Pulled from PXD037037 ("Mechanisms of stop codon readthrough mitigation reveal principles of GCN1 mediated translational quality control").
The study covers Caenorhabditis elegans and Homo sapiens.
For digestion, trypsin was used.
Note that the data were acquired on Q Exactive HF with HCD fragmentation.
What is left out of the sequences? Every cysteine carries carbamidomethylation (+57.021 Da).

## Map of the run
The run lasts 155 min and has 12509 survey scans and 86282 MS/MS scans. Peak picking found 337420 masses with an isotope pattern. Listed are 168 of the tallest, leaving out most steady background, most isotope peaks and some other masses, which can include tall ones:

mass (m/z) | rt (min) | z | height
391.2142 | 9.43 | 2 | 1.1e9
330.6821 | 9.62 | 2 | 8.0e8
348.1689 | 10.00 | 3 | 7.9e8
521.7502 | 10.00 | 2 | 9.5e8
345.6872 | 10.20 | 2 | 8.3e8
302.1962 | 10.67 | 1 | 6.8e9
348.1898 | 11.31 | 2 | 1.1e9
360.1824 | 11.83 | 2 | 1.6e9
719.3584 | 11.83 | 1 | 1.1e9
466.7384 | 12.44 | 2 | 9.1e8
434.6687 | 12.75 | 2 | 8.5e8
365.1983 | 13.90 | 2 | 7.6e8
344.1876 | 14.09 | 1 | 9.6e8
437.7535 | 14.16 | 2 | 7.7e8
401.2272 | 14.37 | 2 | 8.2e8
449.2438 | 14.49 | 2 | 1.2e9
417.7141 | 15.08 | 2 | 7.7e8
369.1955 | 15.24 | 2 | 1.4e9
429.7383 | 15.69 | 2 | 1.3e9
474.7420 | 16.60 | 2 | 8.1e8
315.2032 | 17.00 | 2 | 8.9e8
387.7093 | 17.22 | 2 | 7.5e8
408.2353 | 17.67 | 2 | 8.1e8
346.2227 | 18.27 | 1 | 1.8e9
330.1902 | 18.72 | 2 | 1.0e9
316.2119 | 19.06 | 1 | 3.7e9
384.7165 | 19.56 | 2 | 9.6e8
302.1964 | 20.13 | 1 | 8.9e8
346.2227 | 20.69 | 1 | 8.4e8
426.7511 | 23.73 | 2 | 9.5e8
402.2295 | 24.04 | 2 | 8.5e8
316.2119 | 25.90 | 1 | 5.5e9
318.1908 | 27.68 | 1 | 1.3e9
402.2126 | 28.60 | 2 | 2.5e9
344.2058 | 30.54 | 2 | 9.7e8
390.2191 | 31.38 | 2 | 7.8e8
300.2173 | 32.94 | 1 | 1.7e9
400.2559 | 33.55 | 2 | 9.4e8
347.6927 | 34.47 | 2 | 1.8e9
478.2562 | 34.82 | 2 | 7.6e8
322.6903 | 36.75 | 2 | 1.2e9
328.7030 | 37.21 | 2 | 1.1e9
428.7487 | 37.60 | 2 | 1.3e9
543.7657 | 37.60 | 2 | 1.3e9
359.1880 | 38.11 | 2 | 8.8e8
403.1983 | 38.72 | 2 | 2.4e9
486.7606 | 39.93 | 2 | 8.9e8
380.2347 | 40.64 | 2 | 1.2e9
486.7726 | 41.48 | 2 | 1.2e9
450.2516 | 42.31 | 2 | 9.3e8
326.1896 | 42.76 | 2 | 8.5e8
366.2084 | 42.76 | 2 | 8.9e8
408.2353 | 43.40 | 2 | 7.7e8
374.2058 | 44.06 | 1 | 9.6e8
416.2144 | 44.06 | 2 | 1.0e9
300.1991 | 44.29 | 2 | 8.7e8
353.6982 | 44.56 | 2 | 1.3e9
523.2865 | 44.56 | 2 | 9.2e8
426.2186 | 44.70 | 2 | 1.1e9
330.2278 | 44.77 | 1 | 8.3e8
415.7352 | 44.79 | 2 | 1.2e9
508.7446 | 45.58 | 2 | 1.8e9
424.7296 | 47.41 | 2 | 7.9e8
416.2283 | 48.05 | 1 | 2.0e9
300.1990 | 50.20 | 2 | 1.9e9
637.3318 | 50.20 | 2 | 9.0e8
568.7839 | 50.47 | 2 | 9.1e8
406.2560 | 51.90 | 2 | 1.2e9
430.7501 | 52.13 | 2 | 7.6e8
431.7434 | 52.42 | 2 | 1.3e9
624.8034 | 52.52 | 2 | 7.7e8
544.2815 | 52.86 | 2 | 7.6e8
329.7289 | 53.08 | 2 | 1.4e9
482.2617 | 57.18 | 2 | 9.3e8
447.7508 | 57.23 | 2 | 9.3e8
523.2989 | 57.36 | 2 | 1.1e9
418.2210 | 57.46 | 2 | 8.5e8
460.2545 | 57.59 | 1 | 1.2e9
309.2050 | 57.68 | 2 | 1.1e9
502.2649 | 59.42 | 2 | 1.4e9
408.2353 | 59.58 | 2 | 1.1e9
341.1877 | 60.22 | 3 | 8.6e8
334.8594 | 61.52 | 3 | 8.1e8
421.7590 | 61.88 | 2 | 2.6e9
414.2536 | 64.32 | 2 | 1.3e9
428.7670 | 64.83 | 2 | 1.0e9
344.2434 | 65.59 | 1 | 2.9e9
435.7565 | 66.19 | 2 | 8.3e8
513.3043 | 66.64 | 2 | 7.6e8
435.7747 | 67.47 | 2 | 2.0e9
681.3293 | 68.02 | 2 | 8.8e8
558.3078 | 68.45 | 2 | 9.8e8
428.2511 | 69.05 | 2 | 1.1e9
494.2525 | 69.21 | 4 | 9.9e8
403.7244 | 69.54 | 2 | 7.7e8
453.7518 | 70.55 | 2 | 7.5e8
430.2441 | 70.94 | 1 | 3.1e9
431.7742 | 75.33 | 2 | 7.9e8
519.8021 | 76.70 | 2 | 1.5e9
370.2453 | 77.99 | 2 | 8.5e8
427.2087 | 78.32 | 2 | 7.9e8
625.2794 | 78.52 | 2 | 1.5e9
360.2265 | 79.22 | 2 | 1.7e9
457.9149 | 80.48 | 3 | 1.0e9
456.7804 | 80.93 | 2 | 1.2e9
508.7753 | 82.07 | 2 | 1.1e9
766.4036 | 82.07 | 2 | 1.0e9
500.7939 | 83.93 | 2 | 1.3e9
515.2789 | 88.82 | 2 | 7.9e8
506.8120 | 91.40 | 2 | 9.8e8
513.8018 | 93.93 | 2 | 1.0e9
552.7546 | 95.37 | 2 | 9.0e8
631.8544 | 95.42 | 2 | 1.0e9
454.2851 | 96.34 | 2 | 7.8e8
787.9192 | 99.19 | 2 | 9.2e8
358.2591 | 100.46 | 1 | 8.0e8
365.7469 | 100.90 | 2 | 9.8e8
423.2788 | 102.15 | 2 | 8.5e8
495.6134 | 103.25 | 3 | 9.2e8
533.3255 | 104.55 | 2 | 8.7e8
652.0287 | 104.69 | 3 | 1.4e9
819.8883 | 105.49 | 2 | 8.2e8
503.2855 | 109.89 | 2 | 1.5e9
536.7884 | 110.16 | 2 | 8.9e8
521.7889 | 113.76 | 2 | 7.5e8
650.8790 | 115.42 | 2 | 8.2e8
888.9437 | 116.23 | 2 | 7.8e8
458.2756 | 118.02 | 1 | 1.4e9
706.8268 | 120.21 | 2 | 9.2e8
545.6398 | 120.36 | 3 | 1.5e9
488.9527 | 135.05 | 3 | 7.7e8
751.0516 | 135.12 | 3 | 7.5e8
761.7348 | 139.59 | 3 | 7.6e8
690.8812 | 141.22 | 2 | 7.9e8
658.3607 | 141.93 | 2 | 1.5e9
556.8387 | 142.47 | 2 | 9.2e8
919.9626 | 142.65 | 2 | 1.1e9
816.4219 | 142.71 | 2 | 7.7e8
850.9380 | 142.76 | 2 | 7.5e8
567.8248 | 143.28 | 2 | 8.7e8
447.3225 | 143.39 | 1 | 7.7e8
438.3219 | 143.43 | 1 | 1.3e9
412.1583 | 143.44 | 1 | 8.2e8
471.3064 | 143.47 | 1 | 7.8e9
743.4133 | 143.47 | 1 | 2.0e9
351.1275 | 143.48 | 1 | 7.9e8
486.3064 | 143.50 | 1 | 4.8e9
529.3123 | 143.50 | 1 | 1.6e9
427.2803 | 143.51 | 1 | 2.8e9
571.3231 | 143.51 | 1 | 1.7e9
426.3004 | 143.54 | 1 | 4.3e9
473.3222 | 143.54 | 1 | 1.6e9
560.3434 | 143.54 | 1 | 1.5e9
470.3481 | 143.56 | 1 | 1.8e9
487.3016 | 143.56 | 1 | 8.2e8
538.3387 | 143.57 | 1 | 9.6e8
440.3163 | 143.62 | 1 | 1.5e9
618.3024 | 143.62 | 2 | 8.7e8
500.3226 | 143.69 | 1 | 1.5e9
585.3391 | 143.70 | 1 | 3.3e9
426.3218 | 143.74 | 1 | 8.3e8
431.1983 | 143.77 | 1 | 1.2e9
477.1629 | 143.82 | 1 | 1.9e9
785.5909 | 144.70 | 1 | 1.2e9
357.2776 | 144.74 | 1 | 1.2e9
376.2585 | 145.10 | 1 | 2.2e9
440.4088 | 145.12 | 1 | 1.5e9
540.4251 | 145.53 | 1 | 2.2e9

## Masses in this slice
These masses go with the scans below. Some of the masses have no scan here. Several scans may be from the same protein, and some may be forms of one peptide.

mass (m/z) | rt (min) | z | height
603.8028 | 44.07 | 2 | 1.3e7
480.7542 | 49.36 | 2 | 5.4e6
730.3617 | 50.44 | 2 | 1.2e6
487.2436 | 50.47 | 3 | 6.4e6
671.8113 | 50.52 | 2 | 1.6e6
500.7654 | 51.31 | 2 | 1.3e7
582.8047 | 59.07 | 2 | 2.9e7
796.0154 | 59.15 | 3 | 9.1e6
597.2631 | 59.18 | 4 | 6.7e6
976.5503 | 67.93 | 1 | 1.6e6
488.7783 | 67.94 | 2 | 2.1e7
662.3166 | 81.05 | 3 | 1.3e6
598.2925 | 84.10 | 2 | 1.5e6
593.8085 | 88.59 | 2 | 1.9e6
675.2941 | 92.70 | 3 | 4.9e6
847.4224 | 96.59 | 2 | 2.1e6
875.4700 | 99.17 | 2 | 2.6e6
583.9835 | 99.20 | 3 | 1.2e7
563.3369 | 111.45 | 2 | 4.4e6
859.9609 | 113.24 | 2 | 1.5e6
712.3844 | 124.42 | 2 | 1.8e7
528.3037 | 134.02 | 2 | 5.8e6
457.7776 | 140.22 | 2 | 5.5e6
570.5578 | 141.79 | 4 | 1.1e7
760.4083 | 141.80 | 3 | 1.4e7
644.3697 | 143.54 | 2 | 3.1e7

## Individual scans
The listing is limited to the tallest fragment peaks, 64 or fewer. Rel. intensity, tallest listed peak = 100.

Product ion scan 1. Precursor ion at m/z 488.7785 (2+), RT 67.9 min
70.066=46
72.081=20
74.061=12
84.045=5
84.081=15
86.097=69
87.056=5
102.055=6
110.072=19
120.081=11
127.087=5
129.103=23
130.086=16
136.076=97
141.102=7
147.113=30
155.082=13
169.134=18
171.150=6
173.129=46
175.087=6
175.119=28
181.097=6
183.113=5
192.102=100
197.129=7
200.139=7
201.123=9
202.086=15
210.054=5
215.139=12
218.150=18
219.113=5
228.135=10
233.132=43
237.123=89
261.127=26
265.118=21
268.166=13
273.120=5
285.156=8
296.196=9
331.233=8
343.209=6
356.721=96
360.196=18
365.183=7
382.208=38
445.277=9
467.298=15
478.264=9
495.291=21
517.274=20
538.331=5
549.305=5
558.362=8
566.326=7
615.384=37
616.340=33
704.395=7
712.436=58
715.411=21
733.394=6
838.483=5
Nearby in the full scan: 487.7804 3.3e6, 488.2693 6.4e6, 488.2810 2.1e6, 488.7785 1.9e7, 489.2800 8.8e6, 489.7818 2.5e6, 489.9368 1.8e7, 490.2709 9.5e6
Best hit: YTPGLNIAK
ID confidence: confident, 99%
Alternative assignments: nothing close
Protein: EGF-like domain-containing protein (kola-5, Q9XUF9)
Labelled peaks:
70.066 → imm(P)
74.061 → imm(T)
84.081 → imm(K-NH3)
86.097 → imm(L/I)
87.056 → imm(N)
127.087 → internal-PG-CO
129.103 → y1-H2O
130.086 → y1-NH3
136.076 → imm(Y)
147.113 → y1
155.082 → internal-PG
200.139 → y2-H2O
201.123 → y2-NH3
218.150 → y2
228.135 → internal-LN
237.123 → a2
265.118 → b2
268.166 → internal-PGL
285.156 → internal-GLN
331.233 → y3
356.721 → y7^2+
382.208 → internal-PGLN
445.277 → y4
495.291 → internal-PGLNI
558.362 → y5
566.326 → internal-PGLNIA
615.384 → y6
712.436 → y7

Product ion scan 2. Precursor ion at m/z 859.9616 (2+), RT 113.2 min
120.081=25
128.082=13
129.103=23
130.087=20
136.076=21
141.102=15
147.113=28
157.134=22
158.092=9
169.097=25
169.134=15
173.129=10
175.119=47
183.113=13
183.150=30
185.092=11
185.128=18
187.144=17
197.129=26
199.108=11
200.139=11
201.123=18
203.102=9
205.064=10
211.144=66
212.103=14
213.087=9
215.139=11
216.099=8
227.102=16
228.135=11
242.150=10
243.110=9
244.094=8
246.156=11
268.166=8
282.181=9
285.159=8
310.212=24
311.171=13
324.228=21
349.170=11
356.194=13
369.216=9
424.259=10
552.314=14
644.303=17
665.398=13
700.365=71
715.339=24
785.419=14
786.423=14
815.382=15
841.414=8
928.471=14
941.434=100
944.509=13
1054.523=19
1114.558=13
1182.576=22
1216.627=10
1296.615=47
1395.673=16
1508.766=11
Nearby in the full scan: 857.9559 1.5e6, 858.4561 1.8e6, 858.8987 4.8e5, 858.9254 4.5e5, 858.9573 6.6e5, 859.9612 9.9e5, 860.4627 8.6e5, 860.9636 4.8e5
Best hit: IPLVNGAIPEAPENER
ID confidence: confident, 99%
Alternative assignments: nothing close
Protein: Transmembrane protein (CELE_F55A12.2, H2KYZ8)
Labelled peaks:
158.092 → y1-NH3
175.119 → y1
183.150 → a2
211.144 → b2
242.150 → internal-GAI
243.110 → internal-NGA
282.181 → internal-AIP
310.212 → internal-PLV
324.228 → b3
356.194 → internal-NGAI
552.314 → internal-PLVNGA
644.303 → y5
665.398 → b7
715.339 → y6
941.434 → y8
1054.523 → y9
1182.576 → y11
1296.615 → y12
1395.673 → y13
1508.766 → y14

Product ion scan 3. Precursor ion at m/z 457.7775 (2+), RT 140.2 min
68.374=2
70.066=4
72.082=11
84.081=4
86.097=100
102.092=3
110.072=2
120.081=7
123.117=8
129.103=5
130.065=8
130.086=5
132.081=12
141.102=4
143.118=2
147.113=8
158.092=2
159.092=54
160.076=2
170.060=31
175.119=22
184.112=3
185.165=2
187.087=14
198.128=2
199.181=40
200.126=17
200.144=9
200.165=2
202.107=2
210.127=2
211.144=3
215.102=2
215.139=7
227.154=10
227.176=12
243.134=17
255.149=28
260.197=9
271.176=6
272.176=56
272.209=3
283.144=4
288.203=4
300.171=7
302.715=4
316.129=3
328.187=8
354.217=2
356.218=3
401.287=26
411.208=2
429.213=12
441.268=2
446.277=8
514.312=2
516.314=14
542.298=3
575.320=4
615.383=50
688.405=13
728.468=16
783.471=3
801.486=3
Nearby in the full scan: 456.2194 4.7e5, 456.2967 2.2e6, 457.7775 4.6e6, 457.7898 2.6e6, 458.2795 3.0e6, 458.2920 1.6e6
Best hit: WIVDLIR
ID confidence: confident, 98%
Alternative assignments: nothing close
Protein: Eukaryotic translation initiation factor 3 subunit E (eif-3.E, O61820)
Labelled peaks:
72.082 → imm(V)
86.097 → imm(L/I)
158.092 → y1-NH3
159.092 → imm(W)
175.119 → y1
199.181 → internal-LI-CO
215.102 → internal-VD
227.176 → internal-LI
271.176 → y2-NH3
272.176 → a2
288.203 → y2
300.171 → b2
328.187 → internal-IVD
401.287 → y3
441.268 → internal-IVDL
516.314 → y4
615.383 → y5
728.468 → y6

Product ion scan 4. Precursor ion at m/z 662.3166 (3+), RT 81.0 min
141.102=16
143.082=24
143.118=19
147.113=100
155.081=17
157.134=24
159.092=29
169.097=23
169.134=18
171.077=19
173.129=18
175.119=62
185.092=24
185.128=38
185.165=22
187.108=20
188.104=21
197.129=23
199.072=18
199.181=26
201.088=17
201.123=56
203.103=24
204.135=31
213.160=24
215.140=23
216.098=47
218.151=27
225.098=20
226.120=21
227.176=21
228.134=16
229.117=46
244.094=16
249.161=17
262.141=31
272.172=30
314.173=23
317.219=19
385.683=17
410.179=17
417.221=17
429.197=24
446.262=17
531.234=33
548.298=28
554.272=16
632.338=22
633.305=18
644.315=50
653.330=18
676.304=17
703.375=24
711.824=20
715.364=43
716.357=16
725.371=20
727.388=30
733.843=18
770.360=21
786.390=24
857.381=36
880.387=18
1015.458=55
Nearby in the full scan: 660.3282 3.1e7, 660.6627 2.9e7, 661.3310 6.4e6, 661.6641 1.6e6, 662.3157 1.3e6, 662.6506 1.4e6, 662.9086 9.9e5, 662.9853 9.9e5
Best hit: DRCVLAANDLSHNAWDK
ID confidence: confident, 99%
Alternative assignments: nothing close
Protein: DUF19 domain-containing protein (CELE_T19B10.2, Q22562)
Labelled peaks:
147.113 → y1
159.092 → imm(W)
216.098 → y3-NH3^2+
262.141 → y2
385.683 → y6^2+
410.179 → internal-SHNA
429.197 → y7^2+
531.234 → b4
633.305 → y5
644.315 → b5
715.364 → b6
733.843 → b13^2+
770.360 → y6
786.390 → b7
857.381 → y7
1015.458 → b9

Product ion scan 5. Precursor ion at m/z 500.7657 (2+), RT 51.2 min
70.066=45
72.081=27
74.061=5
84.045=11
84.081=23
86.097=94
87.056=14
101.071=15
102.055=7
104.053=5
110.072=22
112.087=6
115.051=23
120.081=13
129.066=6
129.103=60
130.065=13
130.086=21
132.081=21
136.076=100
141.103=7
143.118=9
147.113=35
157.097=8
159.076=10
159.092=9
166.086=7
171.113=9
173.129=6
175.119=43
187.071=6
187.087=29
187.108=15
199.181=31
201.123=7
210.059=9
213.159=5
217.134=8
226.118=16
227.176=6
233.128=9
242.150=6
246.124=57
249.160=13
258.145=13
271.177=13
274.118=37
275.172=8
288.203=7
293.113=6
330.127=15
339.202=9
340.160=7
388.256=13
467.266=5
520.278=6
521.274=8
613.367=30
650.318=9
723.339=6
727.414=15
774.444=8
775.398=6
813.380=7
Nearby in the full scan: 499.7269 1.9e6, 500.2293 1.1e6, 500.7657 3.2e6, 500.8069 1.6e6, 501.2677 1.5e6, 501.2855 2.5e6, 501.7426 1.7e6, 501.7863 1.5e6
Best hit: SWNPQLQK
ID confidence: confident, 99%
Alternative assignments: nothing close
Protein: EGF-like domain-containing protein (kola-5, Q9XUF9)
Labelled peaks:
70.066 → imm(P)
84.045 → imm(Q-NH3)
84.081 → imm(K-NH3)
86.097 → imm(L/I)
87.056 → imm(N)
101.071 → imm(Q)
129.103 → y1-H2O
130.086 → y1-NH3
147.113 → y1
159.092 → imm(W)
246.124 → a2
258.145 → y2-NH3
274.118 → b2
275.172 → y2
339.202 → internal-PQL
340.160 → internal-NPQ
388.256 → y3
613.367 → y5
727.414 → y6

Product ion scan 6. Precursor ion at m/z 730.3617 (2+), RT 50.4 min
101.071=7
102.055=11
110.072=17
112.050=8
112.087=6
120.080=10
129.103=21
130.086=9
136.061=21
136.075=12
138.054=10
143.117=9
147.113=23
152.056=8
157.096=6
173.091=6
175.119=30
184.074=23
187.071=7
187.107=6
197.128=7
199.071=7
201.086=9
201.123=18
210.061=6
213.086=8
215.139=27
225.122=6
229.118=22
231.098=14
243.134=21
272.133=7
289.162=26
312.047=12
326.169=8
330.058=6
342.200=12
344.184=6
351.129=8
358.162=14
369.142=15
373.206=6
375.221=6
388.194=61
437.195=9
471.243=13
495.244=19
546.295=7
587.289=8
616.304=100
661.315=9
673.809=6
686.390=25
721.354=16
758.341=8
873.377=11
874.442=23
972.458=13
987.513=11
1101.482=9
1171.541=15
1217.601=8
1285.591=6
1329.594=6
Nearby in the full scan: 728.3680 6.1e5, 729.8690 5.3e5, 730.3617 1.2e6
Best hit: IDLEVDSNRENR
ID confidence: confident, 99%
Alternative assignments: nothing close
Protein: RRM domain-containing protein (rbm-39, Q9N368)
Labelled peaks:
102.055 → imm(E)
112.087 → imm(R-NH3)
175.119 → y1
201.123 → a2
215.139 → internal-LE-CO
225.122 → internal-LE-H2O
229.118 → b2
243.134 → internal-LE
272.133 → y2-NH3
289.162 → y2
342.200 → b3
358.162 → internal-DLE
388.194 → y6^2+
437.195 → y7-NH3^2+
471.243 → b4
495.244 → y8^2+
616.304 → y10^2+
673.809 → y11^2+
721.354 → precursor-H2O^2+
758.341 → y6-NH3
873.377 → y7-NH3
972.458 → y8-NH3
1101.482 → y9-NH3
1171.541 → b10
1285.591 → b11
1329.594 → y11-NH3

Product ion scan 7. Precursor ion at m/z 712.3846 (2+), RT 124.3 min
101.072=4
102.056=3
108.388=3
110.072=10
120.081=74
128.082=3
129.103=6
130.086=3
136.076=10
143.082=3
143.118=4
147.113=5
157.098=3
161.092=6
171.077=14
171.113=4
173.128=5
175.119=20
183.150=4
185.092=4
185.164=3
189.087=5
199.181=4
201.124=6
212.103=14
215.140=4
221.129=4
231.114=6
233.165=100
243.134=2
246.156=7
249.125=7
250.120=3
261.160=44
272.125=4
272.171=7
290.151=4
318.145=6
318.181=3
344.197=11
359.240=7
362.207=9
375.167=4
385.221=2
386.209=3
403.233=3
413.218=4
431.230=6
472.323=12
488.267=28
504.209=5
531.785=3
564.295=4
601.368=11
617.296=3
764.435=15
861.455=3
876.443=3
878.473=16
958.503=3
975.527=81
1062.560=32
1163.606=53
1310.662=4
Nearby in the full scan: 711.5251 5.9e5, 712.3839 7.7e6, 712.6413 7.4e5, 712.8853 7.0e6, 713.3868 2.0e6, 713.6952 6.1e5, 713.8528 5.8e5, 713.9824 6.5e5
Best hit: LFTSPNYELLAR
ID confidence: confident, 99%
Alternative assignments: nothing close
Protein: EGF-like domain-containing protein (kola-5, Q9XUF9)
Labelled peaks:
102.056 → imm(E)
120.081 → imm(F)
136.076 → imm(Y)
157.098 → internal-SP-CO
161.092 → internal-TS-CO
171.077 → internal-TS-H2O
175.119 → y1
185.092 → internal-SP
189.087 → internal-TS
212.103 → internal-PN
215.140 → internal-EL-CO
221.129 → internal-FT-CO
231.114 → internal-FT-H2O
233.165 → a2
243.134 → internal-EL
246.156 → y2
249.125 → internal-FT
261.160 → b2
344.197 → b3-H2O
359.240 → y3
362.207 → b3
375.167 → internal-PNY
431.230 → b4-H2O
472.323 → y4
488.267 → y8^2+
504.209 → internal-PNYE
531.785 → y9^2+
601.368 → y5
617.296 → internal-PNYEL
764.435 → y6
861.455 → y7-NH3
878.473 → y7
958.503 → y8-NH3
975.527 → y8
1062.560 → y9
1163.606 → y10
1310.662 → y11

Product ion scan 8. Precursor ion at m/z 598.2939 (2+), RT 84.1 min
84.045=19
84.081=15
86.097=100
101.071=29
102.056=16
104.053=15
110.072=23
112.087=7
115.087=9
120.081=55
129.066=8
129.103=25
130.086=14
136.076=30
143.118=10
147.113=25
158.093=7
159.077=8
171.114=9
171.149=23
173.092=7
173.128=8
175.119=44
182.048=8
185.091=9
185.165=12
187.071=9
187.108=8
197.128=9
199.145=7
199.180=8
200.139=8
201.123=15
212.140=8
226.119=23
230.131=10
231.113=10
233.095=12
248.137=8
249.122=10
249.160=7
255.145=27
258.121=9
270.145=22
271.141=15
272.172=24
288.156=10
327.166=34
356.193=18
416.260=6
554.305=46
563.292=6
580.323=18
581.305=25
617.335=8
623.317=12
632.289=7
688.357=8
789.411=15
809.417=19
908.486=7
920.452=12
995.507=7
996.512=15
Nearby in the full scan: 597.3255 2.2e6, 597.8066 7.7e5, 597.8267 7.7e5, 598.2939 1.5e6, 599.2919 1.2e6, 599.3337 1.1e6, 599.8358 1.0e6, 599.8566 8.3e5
Best hit: QFMTAEDVVR
ID confidence: confident, 99%
Alternative assignments: nothing close
Protein: DNA mismatch repair protein (msh-6, Q9N3T8)
Labelled peaks:
84.045 → imm(E-H2O)
101.071 → a1
102.056 → imm(E)
104.053 → imm(M)
112.087 → imm(R-NH3)
120.081 → imm(F)
158.093 → y1-NH3
175.119 → y1
248.137 → a2
258.121 → b2-H2O
688.357 → y6
789.411 → y7
920.452 → y8

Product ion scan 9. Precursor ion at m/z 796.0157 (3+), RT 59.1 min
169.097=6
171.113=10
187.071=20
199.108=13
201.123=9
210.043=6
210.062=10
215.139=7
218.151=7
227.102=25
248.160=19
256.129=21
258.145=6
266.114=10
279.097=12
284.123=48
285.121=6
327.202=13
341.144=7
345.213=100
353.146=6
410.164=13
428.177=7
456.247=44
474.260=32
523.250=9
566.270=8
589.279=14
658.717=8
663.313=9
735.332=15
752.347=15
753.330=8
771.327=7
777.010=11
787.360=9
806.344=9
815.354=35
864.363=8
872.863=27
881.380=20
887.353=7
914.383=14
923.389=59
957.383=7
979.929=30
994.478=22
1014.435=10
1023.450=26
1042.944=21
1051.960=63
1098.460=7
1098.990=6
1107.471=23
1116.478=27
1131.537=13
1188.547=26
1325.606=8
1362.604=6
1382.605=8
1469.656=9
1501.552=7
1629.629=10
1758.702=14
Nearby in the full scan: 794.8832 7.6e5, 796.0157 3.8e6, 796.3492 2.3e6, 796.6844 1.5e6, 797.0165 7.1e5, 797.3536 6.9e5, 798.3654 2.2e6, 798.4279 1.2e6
Best hit: GPEGSLTDCSGHGHLEYDEPTK
ID confidence: confident, 99%
Alternative assignments: nothing close
Protein: EGF-like domain-containing protein (kola-5, Q9XUF9)
Labelled peaks:
171.113 → internal-PT-CO
187.071 → internal-EG
199.108 → internal-PT
201.123 → internal-SL
215.139 → internal-LT
227.102 → internal-PE
248.160 → y2
256.129 → a3
258.145 → internal-GSL
266.114 → b3-H2O
279.097 → internal-YD
284.123 → b3
327.202 → y3-H2O
341.144 → b4
345.213 → y3
410.164 → b5-H2O
428.177 → b5
456.247 → y4-H2O
474.260 → y4
523.250 → b6-H2O
566.270 → y9^2+
589.279 → y5
663.313 → y11^2+
735.332 → y13^2+
752.347 → y6
753.330 → b15^2+
777.010 → y21^3+
806.344 → y14-H2O^2+
815.354 → y14^2+
864.363 → y7-NH3
872.863 → y15^2+
881.380 → y7
914.383 → y16-H2O^2+
923.389 → y16^2+
979.929 → y17^2+
994.478 → y8
1014.435 → y18-H2O^2+
1023.450 → y18^2+
1042.944 → y19-H2O^2+
1051.960 → y19^2+
1107.471 → y20-H2O^2+
1116.478 → y20^2+
1131.537 → y9
1188.547 → y10
1325.606 → y11
1469.656 → y13

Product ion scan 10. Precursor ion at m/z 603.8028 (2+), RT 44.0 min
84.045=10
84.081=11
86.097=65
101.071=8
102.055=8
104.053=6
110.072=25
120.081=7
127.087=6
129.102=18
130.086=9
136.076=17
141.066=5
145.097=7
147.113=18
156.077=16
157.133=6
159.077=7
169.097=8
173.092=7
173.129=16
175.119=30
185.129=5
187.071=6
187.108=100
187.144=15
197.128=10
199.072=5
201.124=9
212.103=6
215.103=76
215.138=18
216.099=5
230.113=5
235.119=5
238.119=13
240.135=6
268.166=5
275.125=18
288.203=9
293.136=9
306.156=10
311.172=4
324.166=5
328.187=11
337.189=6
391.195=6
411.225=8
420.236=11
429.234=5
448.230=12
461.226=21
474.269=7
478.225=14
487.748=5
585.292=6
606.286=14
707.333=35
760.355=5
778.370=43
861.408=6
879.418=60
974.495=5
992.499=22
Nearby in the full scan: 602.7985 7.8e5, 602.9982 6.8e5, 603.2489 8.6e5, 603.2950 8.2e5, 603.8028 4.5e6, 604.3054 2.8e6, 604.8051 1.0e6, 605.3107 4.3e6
Best hit: DVLTATQSSER
ID confidence: confident, 99%
Alternative assignments: nothing close
Protein: Nucleoporin p58/p45 (npp-4, Q9XWK3)
Labelled peaks:
84.045 → imm(E-H2O)
86.097 → imm(L/I)
101.071 → imm(Q)
102.055 → imm(E)
145.097 → internal-TA-CO
173.092 → internal-TA
175.119 → y1
187.108 → a2
187.144 → internal-LT-CO
197.128 → internal-LT-H2O
212.103 → internal-TQ-H2O
215.103 → b2
215.138 → internal-LT
216.099 → internal-QS
230.113 → internal-TQ
328.187 → b3
391.195 → y3
411.225 → b4-H2O
429.234 → b4
478.225 → y4
487.748 → y9-H2O^2+
606.286 → y5
707.333 → y6
760.355 → y7-H2O
778.370 → y7
861.408 → y8-H2O
879.418 → y8
974.495 → y9-H2O
992.499 → y9

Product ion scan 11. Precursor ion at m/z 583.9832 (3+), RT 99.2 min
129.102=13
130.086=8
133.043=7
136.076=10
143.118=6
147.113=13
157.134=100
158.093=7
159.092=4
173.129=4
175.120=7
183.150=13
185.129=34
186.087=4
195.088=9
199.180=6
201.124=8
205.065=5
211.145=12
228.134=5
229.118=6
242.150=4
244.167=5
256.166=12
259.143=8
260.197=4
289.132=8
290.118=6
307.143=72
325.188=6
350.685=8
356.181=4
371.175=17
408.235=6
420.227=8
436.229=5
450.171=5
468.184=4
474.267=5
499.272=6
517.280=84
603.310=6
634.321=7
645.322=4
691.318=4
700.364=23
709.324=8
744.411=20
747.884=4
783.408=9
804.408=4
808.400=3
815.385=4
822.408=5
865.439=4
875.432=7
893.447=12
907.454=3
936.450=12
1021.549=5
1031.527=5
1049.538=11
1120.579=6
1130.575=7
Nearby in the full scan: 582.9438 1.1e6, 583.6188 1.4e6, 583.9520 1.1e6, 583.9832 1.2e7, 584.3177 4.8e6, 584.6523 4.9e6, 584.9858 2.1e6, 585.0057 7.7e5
Best hit: AIAAVGHGDTIGGIPICK
ID confidence: confident, 99%
Alternative assignments: nothing close
Protein: C3H1-type domain-containing protein (CELE_Y53G8AR.9, Q9N3F7)
Labelled peaks:
129.102 → y1-H2O
130.086 → y1-NH3
133.043 → imm(C(cam))
147.113 → y1
157.134 → a2
183.150 → internal-IP-CO
185.129 → b2
195.088 → internal-GH
211.145 → internal-IP
228.134 → internal-AVG
242.150 → internal-AAV
256.166 → b3
259.143 → y4^2+
289.132 → y2-H2O
290.118 → y2-NH3
307.143 → y2
325.188 → internal-GGIP
371.175 → internal-PIC
420.227 → y3
499.272 → y4-H2O
517.280 → y4
634.321 → y12^2+
744.411 → y7
747.884 → y15^2+
783.408 → y16^2+
875.432 → b10-H2O
893.447 → b10
1120.579 → b13
1130.575 → y11

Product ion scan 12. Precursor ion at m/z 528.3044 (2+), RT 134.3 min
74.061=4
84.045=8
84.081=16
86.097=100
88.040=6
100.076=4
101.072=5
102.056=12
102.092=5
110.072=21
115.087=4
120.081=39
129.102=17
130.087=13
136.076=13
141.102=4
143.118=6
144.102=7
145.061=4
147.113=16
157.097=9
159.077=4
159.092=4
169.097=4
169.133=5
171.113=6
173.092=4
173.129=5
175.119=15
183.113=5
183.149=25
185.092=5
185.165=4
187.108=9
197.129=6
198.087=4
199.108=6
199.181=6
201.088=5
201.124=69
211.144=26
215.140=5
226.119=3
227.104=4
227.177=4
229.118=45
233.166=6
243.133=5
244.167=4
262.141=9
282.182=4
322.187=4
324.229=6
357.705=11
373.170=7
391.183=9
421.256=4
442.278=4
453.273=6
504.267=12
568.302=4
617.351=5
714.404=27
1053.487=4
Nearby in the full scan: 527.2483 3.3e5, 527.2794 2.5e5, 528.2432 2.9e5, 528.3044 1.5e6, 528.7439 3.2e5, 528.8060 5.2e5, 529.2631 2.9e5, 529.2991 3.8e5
Best hit: DLLPLIEDK
ID confidence: confident, 99%
Alternative assignments: nothing close
Protein: Nucleoporin p58/p45 (npp-4, Q9XWK3)
Labelled peaks:
84.045 → imm(E-H2O)
84.081 → imm(K-NH3)
86.097 → imm(L/I)
88.040 → a1
102.056 → imm(E)
129.102 → y1-H2O
130.087 → y1-NH3
147.113 → y1
183.149 → internal-LP-CO
199.181 → internal-LL-CO
201.124 → a2
211.144 → internal-LP
215.140 → internal-IE-CO
227.177 → internal-LL
229.118 → b2
243.133 → internal-IE
262.141 → y2
324.229 → internal-LLP
357.705 → y6^2+
373.170 → y3-H2O
391.183 → y3
453.273 → internal-PLIE
504.267 → y4
568.302 → internal-PLIED
617.351 → y5
714.404 → y6

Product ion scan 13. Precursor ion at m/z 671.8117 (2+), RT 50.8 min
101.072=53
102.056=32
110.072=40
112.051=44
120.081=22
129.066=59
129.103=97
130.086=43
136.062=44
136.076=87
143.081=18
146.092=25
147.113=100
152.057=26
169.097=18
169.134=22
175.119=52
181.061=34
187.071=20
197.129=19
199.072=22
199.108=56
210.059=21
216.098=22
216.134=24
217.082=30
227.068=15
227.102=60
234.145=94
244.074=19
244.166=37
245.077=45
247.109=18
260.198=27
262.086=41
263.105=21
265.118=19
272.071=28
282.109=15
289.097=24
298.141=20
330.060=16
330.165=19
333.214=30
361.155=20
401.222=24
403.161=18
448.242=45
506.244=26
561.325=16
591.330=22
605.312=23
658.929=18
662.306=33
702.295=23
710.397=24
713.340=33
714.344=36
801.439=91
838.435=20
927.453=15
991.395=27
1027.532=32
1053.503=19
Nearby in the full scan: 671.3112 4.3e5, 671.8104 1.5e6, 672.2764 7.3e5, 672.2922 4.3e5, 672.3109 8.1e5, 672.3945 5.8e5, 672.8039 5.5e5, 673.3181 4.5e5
Best hit: QCTNGGYLDVSK at M+1
ID confidence: confident, 99%
Alternative assignments: nothing close
Protein: EGF-like domain-containing protein (kola-5, Q9XUF9)
Labelled peaks:
101.072 → a1
129.103 → y1-H2O
130.086 → y1-NH3
136.076 → imm(Y)
147.113 → y1
216.134 → y2-H2O
234.145 → y2
272.071 → b2-NH3
289.097 → b2
333.214 → y3
448.242 → y4
561.325 → y5
662.306 → precursor-H2O^2+
838.435 → y8
991.395 → b9-H2O

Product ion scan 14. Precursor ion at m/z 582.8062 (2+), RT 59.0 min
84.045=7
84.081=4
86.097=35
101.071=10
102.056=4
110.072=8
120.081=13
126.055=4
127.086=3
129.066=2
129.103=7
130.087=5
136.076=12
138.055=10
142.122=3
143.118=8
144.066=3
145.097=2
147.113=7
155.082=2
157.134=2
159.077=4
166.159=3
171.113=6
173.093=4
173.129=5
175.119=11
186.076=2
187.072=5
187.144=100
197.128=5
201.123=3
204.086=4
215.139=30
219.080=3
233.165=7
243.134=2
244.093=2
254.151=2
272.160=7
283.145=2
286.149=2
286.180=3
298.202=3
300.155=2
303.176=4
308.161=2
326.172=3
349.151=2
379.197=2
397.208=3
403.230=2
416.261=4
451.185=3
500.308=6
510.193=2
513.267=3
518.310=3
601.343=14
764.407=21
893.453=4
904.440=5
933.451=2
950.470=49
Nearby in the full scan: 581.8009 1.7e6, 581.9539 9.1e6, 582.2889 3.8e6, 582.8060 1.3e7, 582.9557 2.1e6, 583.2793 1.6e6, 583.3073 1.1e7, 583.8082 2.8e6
Best hit: TLGEYGQLQR
ID confidence: confident, 99%
Alternative assignments: nothing close
Protein: DUF19 domain-containing protein (CELE_F53H4.2, Q93778)
Labelled peaks:
84.045 → imm(E-H2O)
86.097 → imm(L/I)
101.071 → imm(Q)
102.056 → imm(E)
136.076 → imm(Y)
143.118 → internal-LG-CO
159.077 → internal-GE-CO
171.113 → internal-LG
175.119 → y1
187.072 → internal-GE
187.144 → a2
197.128 → b2-H2O
215.139 → b2
254.151 → b3-H2O
272.160 → b3
286.149 → y2-NH3
300.155 → internal-LGE
303.176 → y2
349.151 → internal-YGQ
416.261 → y3
601.343 → y5
764.407 → y6
893.453 → y7
933.451 → y8-NH3
950.470 → y8

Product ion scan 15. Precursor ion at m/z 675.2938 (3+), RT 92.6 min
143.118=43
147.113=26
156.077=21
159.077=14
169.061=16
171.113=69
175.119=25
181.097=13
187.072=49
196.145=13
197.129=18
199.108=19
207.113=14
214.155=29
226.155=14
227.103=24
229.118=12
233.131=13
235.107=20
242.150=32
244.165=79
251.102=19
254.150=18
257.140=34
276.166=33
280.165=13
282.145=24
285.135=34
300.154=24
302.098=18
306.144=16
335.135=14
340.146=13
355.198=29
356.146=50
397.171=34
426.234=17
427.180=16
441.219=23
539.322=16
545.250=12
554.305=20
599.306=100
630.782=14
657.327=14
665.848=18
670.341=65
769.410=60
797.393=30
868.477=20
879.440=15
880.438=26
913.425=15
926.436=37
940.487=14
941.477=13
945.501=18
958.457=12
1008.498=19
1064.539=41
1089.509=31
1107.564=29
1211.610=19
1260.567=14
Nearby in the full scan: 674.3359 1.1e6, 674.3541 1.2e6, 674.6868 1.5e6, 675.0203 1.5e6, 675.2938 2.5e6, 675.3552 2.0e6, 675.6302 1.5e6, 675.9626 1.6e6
Best hit: EGLDADYGNYENEIREH
ID confidence: confident, 99%
Alternative assignments: nothing close
Protein: DUF19 domain-containing protein (CELE_T19B10.2, Q22562)
Labelled peaks:
156.077 → y1
159.077 → a2
169.061 → b2-H2O
187.072 → b2
282.145 → b3-H2O
300.154 → b3
302.098 → internal-DAD
335.135 → internal-YGN
397.171 → b4-H2O
441.219 → y3
545.250 → y8^2+
554.305 → y4
630.782 → y10^2+
797.393 → y6
926.436 → y7
1089.509 → y8
1260.567 → y10

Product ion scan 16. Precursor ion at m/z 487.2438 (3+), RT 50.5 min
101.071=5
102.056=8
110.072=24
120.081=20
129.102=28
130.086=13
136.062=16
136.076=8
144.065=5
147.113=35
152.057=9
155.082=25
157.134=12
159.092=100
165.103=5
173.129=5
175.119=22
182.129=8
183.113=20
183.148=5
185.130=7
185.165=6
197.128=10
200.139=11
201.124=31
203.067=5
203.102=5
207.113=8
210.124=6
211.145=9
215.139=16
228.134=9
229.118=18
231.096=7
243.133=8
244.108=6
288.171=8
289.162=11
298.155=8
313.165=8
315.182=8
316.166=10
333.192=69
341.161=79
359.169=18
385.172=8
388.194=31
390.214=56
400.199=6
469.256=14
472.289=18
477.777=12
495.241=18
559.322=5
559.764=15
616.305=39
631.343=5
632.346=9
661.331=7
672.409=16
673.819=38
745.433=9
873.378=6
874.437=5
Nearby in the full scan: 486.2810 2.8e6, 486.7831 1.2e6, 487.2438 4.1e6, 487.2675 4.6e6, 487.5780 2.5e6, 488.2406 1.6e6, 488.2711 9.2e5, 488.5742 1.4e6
Same neutral mass as scan 6, in a different charge state and at about the same time. Recurring here: scan 6's b2, y1, y2, y6^2+, y8^2+, y10^2+ and y11^2+.
Best hit: IDLEVDSNRENR
ID confidence: confident, 99%
Alternative assignments: nothing close
Protein: RRM domain-containing protein (rbm-39, Q9N368)
Labelled peaks:
102.056 → imm(E)
175.119 → y1
201.124 → a2
229.118 → b2
289.162 → y2
388.194 → y6^2+
400.199 → y3-H2O
495.241 → y8^2+
559.764 → y9^2+
616.305 → y10^2+
673.819 → y11^2+
873.378 → y7-NH3

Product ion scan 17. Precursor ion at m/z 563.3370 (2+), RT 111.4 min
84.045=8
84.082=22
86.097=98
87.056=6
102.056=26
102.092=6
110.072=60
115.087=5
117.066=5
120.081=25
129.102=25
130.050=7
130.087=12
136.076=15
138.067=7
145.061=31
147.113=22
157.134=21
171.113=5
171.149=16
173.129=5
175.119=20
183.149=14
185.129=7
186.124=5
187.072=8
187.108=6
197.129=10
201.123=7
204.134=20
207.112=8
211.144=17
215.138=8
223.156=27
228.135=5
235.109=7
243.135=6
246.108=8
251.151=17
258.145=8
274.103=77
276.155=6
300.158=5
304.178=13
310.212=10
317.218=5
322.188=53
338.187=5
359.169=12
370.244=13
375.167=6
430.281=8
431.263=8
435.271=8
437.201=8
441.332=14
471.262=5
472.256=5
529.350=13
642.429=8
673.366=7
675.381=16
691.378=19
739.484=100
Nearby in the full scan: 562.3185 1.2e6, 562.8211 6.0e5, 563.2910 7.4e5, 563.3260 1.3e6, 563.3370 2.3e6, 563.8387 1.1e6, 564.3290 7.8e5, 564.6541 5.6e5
Best hit: SGEIPLVIAAR
ID confidence: confident, 99%
Alternative assignments: nothing close
Protein: GM2 Activator Protein family member (gmap-1, G5ECE7)
Labelled peaks:
84.045 → imm(E-H2O)
86.097 → imm(L/I)
102.056 → imm(E)
117.066 → a2
145.061 → b2
175.119 → y1
246.108 → a3
274.103 → b3
300.158 → internal-GEI
310.212 → internal-PLV
370.244 → y7^2+
430.281 → y4
529.350 → y5
642.429 → y6
739.484 → y7

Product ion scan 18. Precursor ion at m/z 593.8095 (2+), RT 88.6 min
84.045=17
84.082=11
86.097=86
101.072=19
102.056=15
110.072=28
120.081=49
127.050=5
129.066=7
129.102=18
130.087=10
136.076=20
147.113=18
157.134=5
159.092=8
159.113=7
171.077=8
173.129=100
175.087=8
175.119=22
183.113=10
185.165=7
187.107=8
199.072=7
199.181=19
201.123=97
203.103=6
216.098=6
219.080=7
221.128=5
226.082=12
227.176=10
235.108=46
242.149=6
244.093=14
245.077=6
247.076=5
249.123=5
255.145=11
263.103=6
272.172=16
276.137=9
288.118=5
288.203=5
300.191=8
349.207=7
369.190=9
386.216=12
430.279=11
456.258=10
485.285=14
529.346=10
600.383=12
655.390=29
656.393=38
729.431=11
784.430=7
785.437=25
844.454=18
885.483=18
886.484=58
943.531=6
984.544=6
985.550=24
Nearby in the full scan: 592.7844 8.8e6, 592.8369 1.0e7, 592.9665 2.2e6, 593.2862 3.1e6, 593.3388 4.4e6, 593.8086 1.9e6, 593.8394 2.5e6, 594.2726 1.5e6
Best hit: ENVDEAVAALR
ID confidence: confident, 99%
Alternative assignments: nothing close
Protein: DeHydrogenases, Short chain (dhs-13, O16619)
Labelled peaks:
84.045 → imm(E-H2O)
86.097 → imm(L/I)
102.056 → a1
175.119 → y1
216.098 → a2
226.082 → b2-H2O
242.149 → internal-AVA
244.093 → b2
288.203 → y2
430.279 → y4
529.346 → y5
600.383 → y6
729.431 → y7
844.454 → y8
943.531 → y9
Probably mixed in: SLVTEGLVNPR (2+, m/z 592.84): b2 201.123, y2 272.172, b3 300.191, y3 386.216, y4 485.285, y6 655.390, y7 784.430, y8 885.483, y9 984.544

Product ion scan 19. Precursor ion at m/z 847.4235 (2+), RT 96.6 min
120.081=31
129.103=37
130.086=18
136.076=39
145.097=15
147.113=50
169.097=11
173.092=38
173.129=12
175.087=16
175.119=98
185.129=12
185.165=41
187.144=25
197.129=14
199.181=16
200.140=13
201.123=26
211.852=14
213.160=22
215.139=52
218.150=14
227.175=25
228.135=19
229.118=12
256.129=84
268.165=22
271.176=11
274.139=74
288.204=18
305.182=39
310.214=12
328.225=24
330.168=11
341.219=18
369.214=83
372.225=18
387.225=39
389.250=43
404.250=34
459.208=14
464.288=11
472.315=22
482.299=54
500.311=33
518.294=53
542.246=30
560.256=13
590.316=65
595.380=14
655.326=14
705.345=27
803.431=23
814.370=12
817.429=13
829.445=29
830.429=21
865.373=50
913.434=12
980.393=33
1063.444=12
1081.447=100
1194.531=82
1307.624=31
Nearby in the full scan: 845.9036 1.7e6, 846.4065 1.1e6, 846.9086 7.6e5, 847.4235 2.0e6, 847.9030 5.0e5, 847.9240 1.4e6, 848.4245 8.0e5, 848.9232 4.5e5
Best hit: TATLLITDCN(+0.98)GEVSAK
ID confidence: confident, 99%
Alternative assignments: nothing close
Protein: EGF-like domain-containing protein (kola-5, Q9XUF9)
Labelled peaks:
129.103 → y1-H2O
130.086 → y1-NH3
145.097 → a2
147.113 → y1
173.092 → b2
187.144 → internal-TL-CO
197.129 → internal-TL-H2O
199.181 → internal-LL-CO
200.140 → y2-H2O
201.123 → y2-NH3
215.139 → internal-TL
218.150 → y2
227.175 → internal-LL
229.118 → internal-EV
256.129 → b3-H2O
274.139 → b3
305.182 → y3
310.214 → internal-TLL-H2O
328.225 → internal-TLL
330.168 → internal-ITD
369.214 → b4-H2O
387.225 → b4
404.250 → y4
472.315 → a5
482.299 → b5-H2O
500.311 → b5
590.316 → y6
595.380 → b6-H2O
705.345 → y7
865.373 → y8
980.393 → y9
1063.444 → y10-H2O
1081.447 → y10
1194.531 → y11
1307.624 → y12

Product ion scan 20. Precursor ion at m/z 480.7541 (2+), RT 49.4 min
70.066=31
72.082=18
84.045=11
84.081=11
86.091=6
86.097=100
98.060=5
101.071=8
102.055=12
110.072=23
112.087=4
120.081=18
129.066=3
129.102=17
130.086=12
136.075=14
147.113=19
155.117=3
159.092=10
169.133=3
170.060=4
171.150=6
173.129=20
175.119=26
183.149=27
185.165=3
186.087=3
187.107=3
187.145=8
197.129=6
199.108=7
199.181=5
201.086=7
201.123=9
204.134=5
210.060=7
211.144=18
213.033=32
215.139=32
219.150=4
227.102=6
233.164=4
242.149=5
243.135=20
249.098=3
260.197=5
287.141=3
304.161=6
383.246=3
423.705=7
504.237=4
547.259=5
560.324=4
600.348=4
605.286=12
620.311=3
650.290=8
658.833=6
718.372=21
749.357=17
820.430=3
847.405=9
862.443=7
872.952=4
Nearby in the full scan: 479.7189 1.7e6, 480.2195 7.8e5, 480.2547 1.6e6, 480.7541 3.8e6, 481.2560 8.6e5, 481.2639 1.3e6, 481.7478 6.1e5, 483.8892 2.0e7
Best hit: LELTAEER
ID confidence: confident, 99%
Alternative assignments: nothing close
Protein: RRM domain-containing protein (rbm-39, Q9N368)
Labelled peaks:
84.045 → imm(E-H2O)
86.097 → imm(L/I)
102.055 → imm(E)
112.087 → imm(R-NH3)
175.119 → y1
215.139 → a2
243.135 → b2
304.161 → y2
504.237 → y4
605.286 → y5
718.372 → y6
847.405 → y7

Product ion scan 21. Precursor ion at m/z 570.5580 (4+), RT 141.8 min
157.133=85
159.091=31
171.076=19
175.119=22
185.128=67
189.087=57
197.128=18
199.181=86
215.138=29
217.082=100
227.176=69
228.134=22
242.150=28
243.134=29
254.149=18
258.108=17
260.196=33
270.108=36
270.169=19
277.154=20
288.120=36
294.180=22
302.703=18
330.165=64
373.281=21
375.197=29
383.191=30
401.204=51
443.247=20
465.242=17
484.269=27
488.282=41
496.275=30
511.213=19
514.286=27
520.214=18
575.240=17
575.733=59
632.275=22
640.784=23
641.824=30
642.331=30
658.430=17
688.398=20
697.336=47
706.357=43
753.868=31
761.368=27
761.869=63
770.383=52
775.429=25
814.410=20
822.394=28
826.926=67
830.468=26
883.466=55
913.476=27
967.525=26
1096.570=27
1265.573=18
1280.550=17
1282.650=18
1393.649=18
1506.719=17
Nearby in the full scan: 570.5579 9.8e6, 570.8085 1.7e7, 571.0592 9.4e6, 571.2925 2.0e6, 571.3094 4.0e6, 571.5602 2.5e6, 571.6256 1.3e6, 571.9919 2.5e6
Best hit: LASEILLQEWEHARDDLLK
ID confidence: confident, 99%
Alternative assignments: nothing close
Protein: Eukaryotic translation initiation factor 3 subunit E (eif-3.E, O61820)
Labelled peaks:
157.133 → a2
159.091 → imm(W)
185.128 → b2
189.087 → internal-SE-CO
199.181 → internal-IL-CO
215.138 → internal-EI-CO
217.082 → internal-SE
227.176 → internal-IL
242.150 → internal-LQ
243.134 → internal-EI
254.149 → b3-H2O
258.108 → internal-QE
260.196 → y2
270.108 → internal-ASE-H2O
288.120 → internal-ASE
330.165 → internal-SEI
373.281 → y3
383.191 → b4-H2O
401.204 → b4
443.247 → internal-SEIL
484.269 → y8^2+
496.275 → b5-H2O
514.286 → b5
641.824 → y10^2+
642.331 → y10^2+ isotope
697.336 → y11-H2O^2+
706.357 → y11^2+
761.368 → y12-H2O^2+
761.869 → y12-NH3^2+
770.383 → y12^2+
826.926 → y13^2+
830.468 → y7
883.466 → y14^2+
967.525 → y8
1096.570 → y9
1282.650 → y10

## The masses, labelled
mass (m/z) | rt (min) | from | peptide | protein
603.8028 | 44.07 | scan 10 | DVLTATQSSER | npp-4
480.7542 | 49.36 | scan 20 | LELTAEER | rbm-39
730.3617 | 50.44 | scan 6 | IDLEVDSNRENR | rbm-39
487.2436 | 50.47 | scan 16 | IDLEVDSNRENR | rbm-39
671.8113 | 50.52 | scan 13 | QCTNGGYLDVSK at M+1 | kola-5
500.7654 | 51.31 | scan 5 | SWNPQLQK | kola-5
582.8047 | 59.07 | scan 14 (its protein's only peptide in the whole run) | TLGEYGQLQR | DUF19 domain-containing protein (Q93778) (rests on one peptide)
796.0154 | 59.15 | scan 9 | GPEGSLTDCSGHGHLEYDEPTK | kola-5
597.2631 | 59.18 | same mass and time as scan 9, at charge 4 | GPEGSLTDCSGHGHLEYDEPTK | kola-5
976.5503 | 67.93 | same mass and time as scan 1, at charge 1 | YTPGLNIAK | kola-5
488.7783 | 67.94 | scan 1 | YTPGLNIAK | kola-5
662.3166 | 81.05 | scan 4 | DRCVLAANDLSHNAWDK | DUF19 domain-containing protein (Q22562)
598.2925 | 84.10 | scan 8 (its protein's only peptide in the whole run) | QFMTAEDVVR | msh-6 (rests on one peptide)
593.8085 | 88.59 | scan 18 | ENVDEAVAALR | dhs-13
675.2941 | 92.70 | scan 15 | EGLDADYGNYENEIREH | DUF19 domain-containing protein (Q22562)
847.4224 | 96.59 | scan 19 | TATLLITDCN(+0.98)GEVSAK | kola-5
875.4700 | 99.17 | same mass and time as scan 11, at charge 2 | AIAAVGHGDTIGGIPICK | C3H1-type domain-containing protein (Q9N3F7)
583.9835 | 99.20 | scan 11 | AIAAVGHGDTIGGIPICK | C3H1-type domain-containing protein (Q9N3F7)
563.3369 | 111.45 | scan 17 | SGEIPLVIAAR | gmap-1
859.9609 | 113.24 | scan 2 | IPLVNGAIPEAPENER | Transmembrane protein (H2KYZ8)
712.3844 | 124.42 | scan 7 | LFTSPNYELLAR | kola-5
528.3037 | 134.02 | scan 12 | DLLPLIEDK | npp-4
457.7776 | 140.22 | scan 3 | WIVDLIR | eif-3.E
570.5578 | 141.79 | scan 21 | LASEILLQEWEHARDDLLK | eif-3.E
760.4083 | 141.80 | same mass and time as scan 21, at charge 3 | LASEILLQEWEHARDDLLK | eif-3.E
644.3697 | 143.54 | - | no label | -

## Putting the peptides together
- Scans 1, 5, 7, 9, 13 and 19: 6 peptides of EGF-like domain-containing protein (kola-5, Q9XUF9). These scans cover residues 39-50, 432-439, 966-981, 1068-1089, 1191-1202 and 1473-1481 of its 1566 residues.
- Scans 3 and 21: 2 peptides of Eukaryotic translation initiation factor 3 subunit E (eif-3.E, O61820). These scans cover residues 173-191 and 368-374 of its 432 residues.
- Scans 4 and 15: 2 peptides of DUF19 domain-containing protein (CELE_T19B10.2, Q22562). These scans cover residues 38-54 and 74-90 of its 368 residues.
- Scans 6, 16 and 20: 2 peptides of RRM domain-containing protein (rbm-39, Q9N368). These scans cover residues 160-167 and 301-312 of its 580 residues.
- Scans 10 and 12: 2 peptides of Nucleoporin p58/p45 (npp-4, Q9XWK3). These scans cover residues 224-232 and 270-280 of its 538 residues.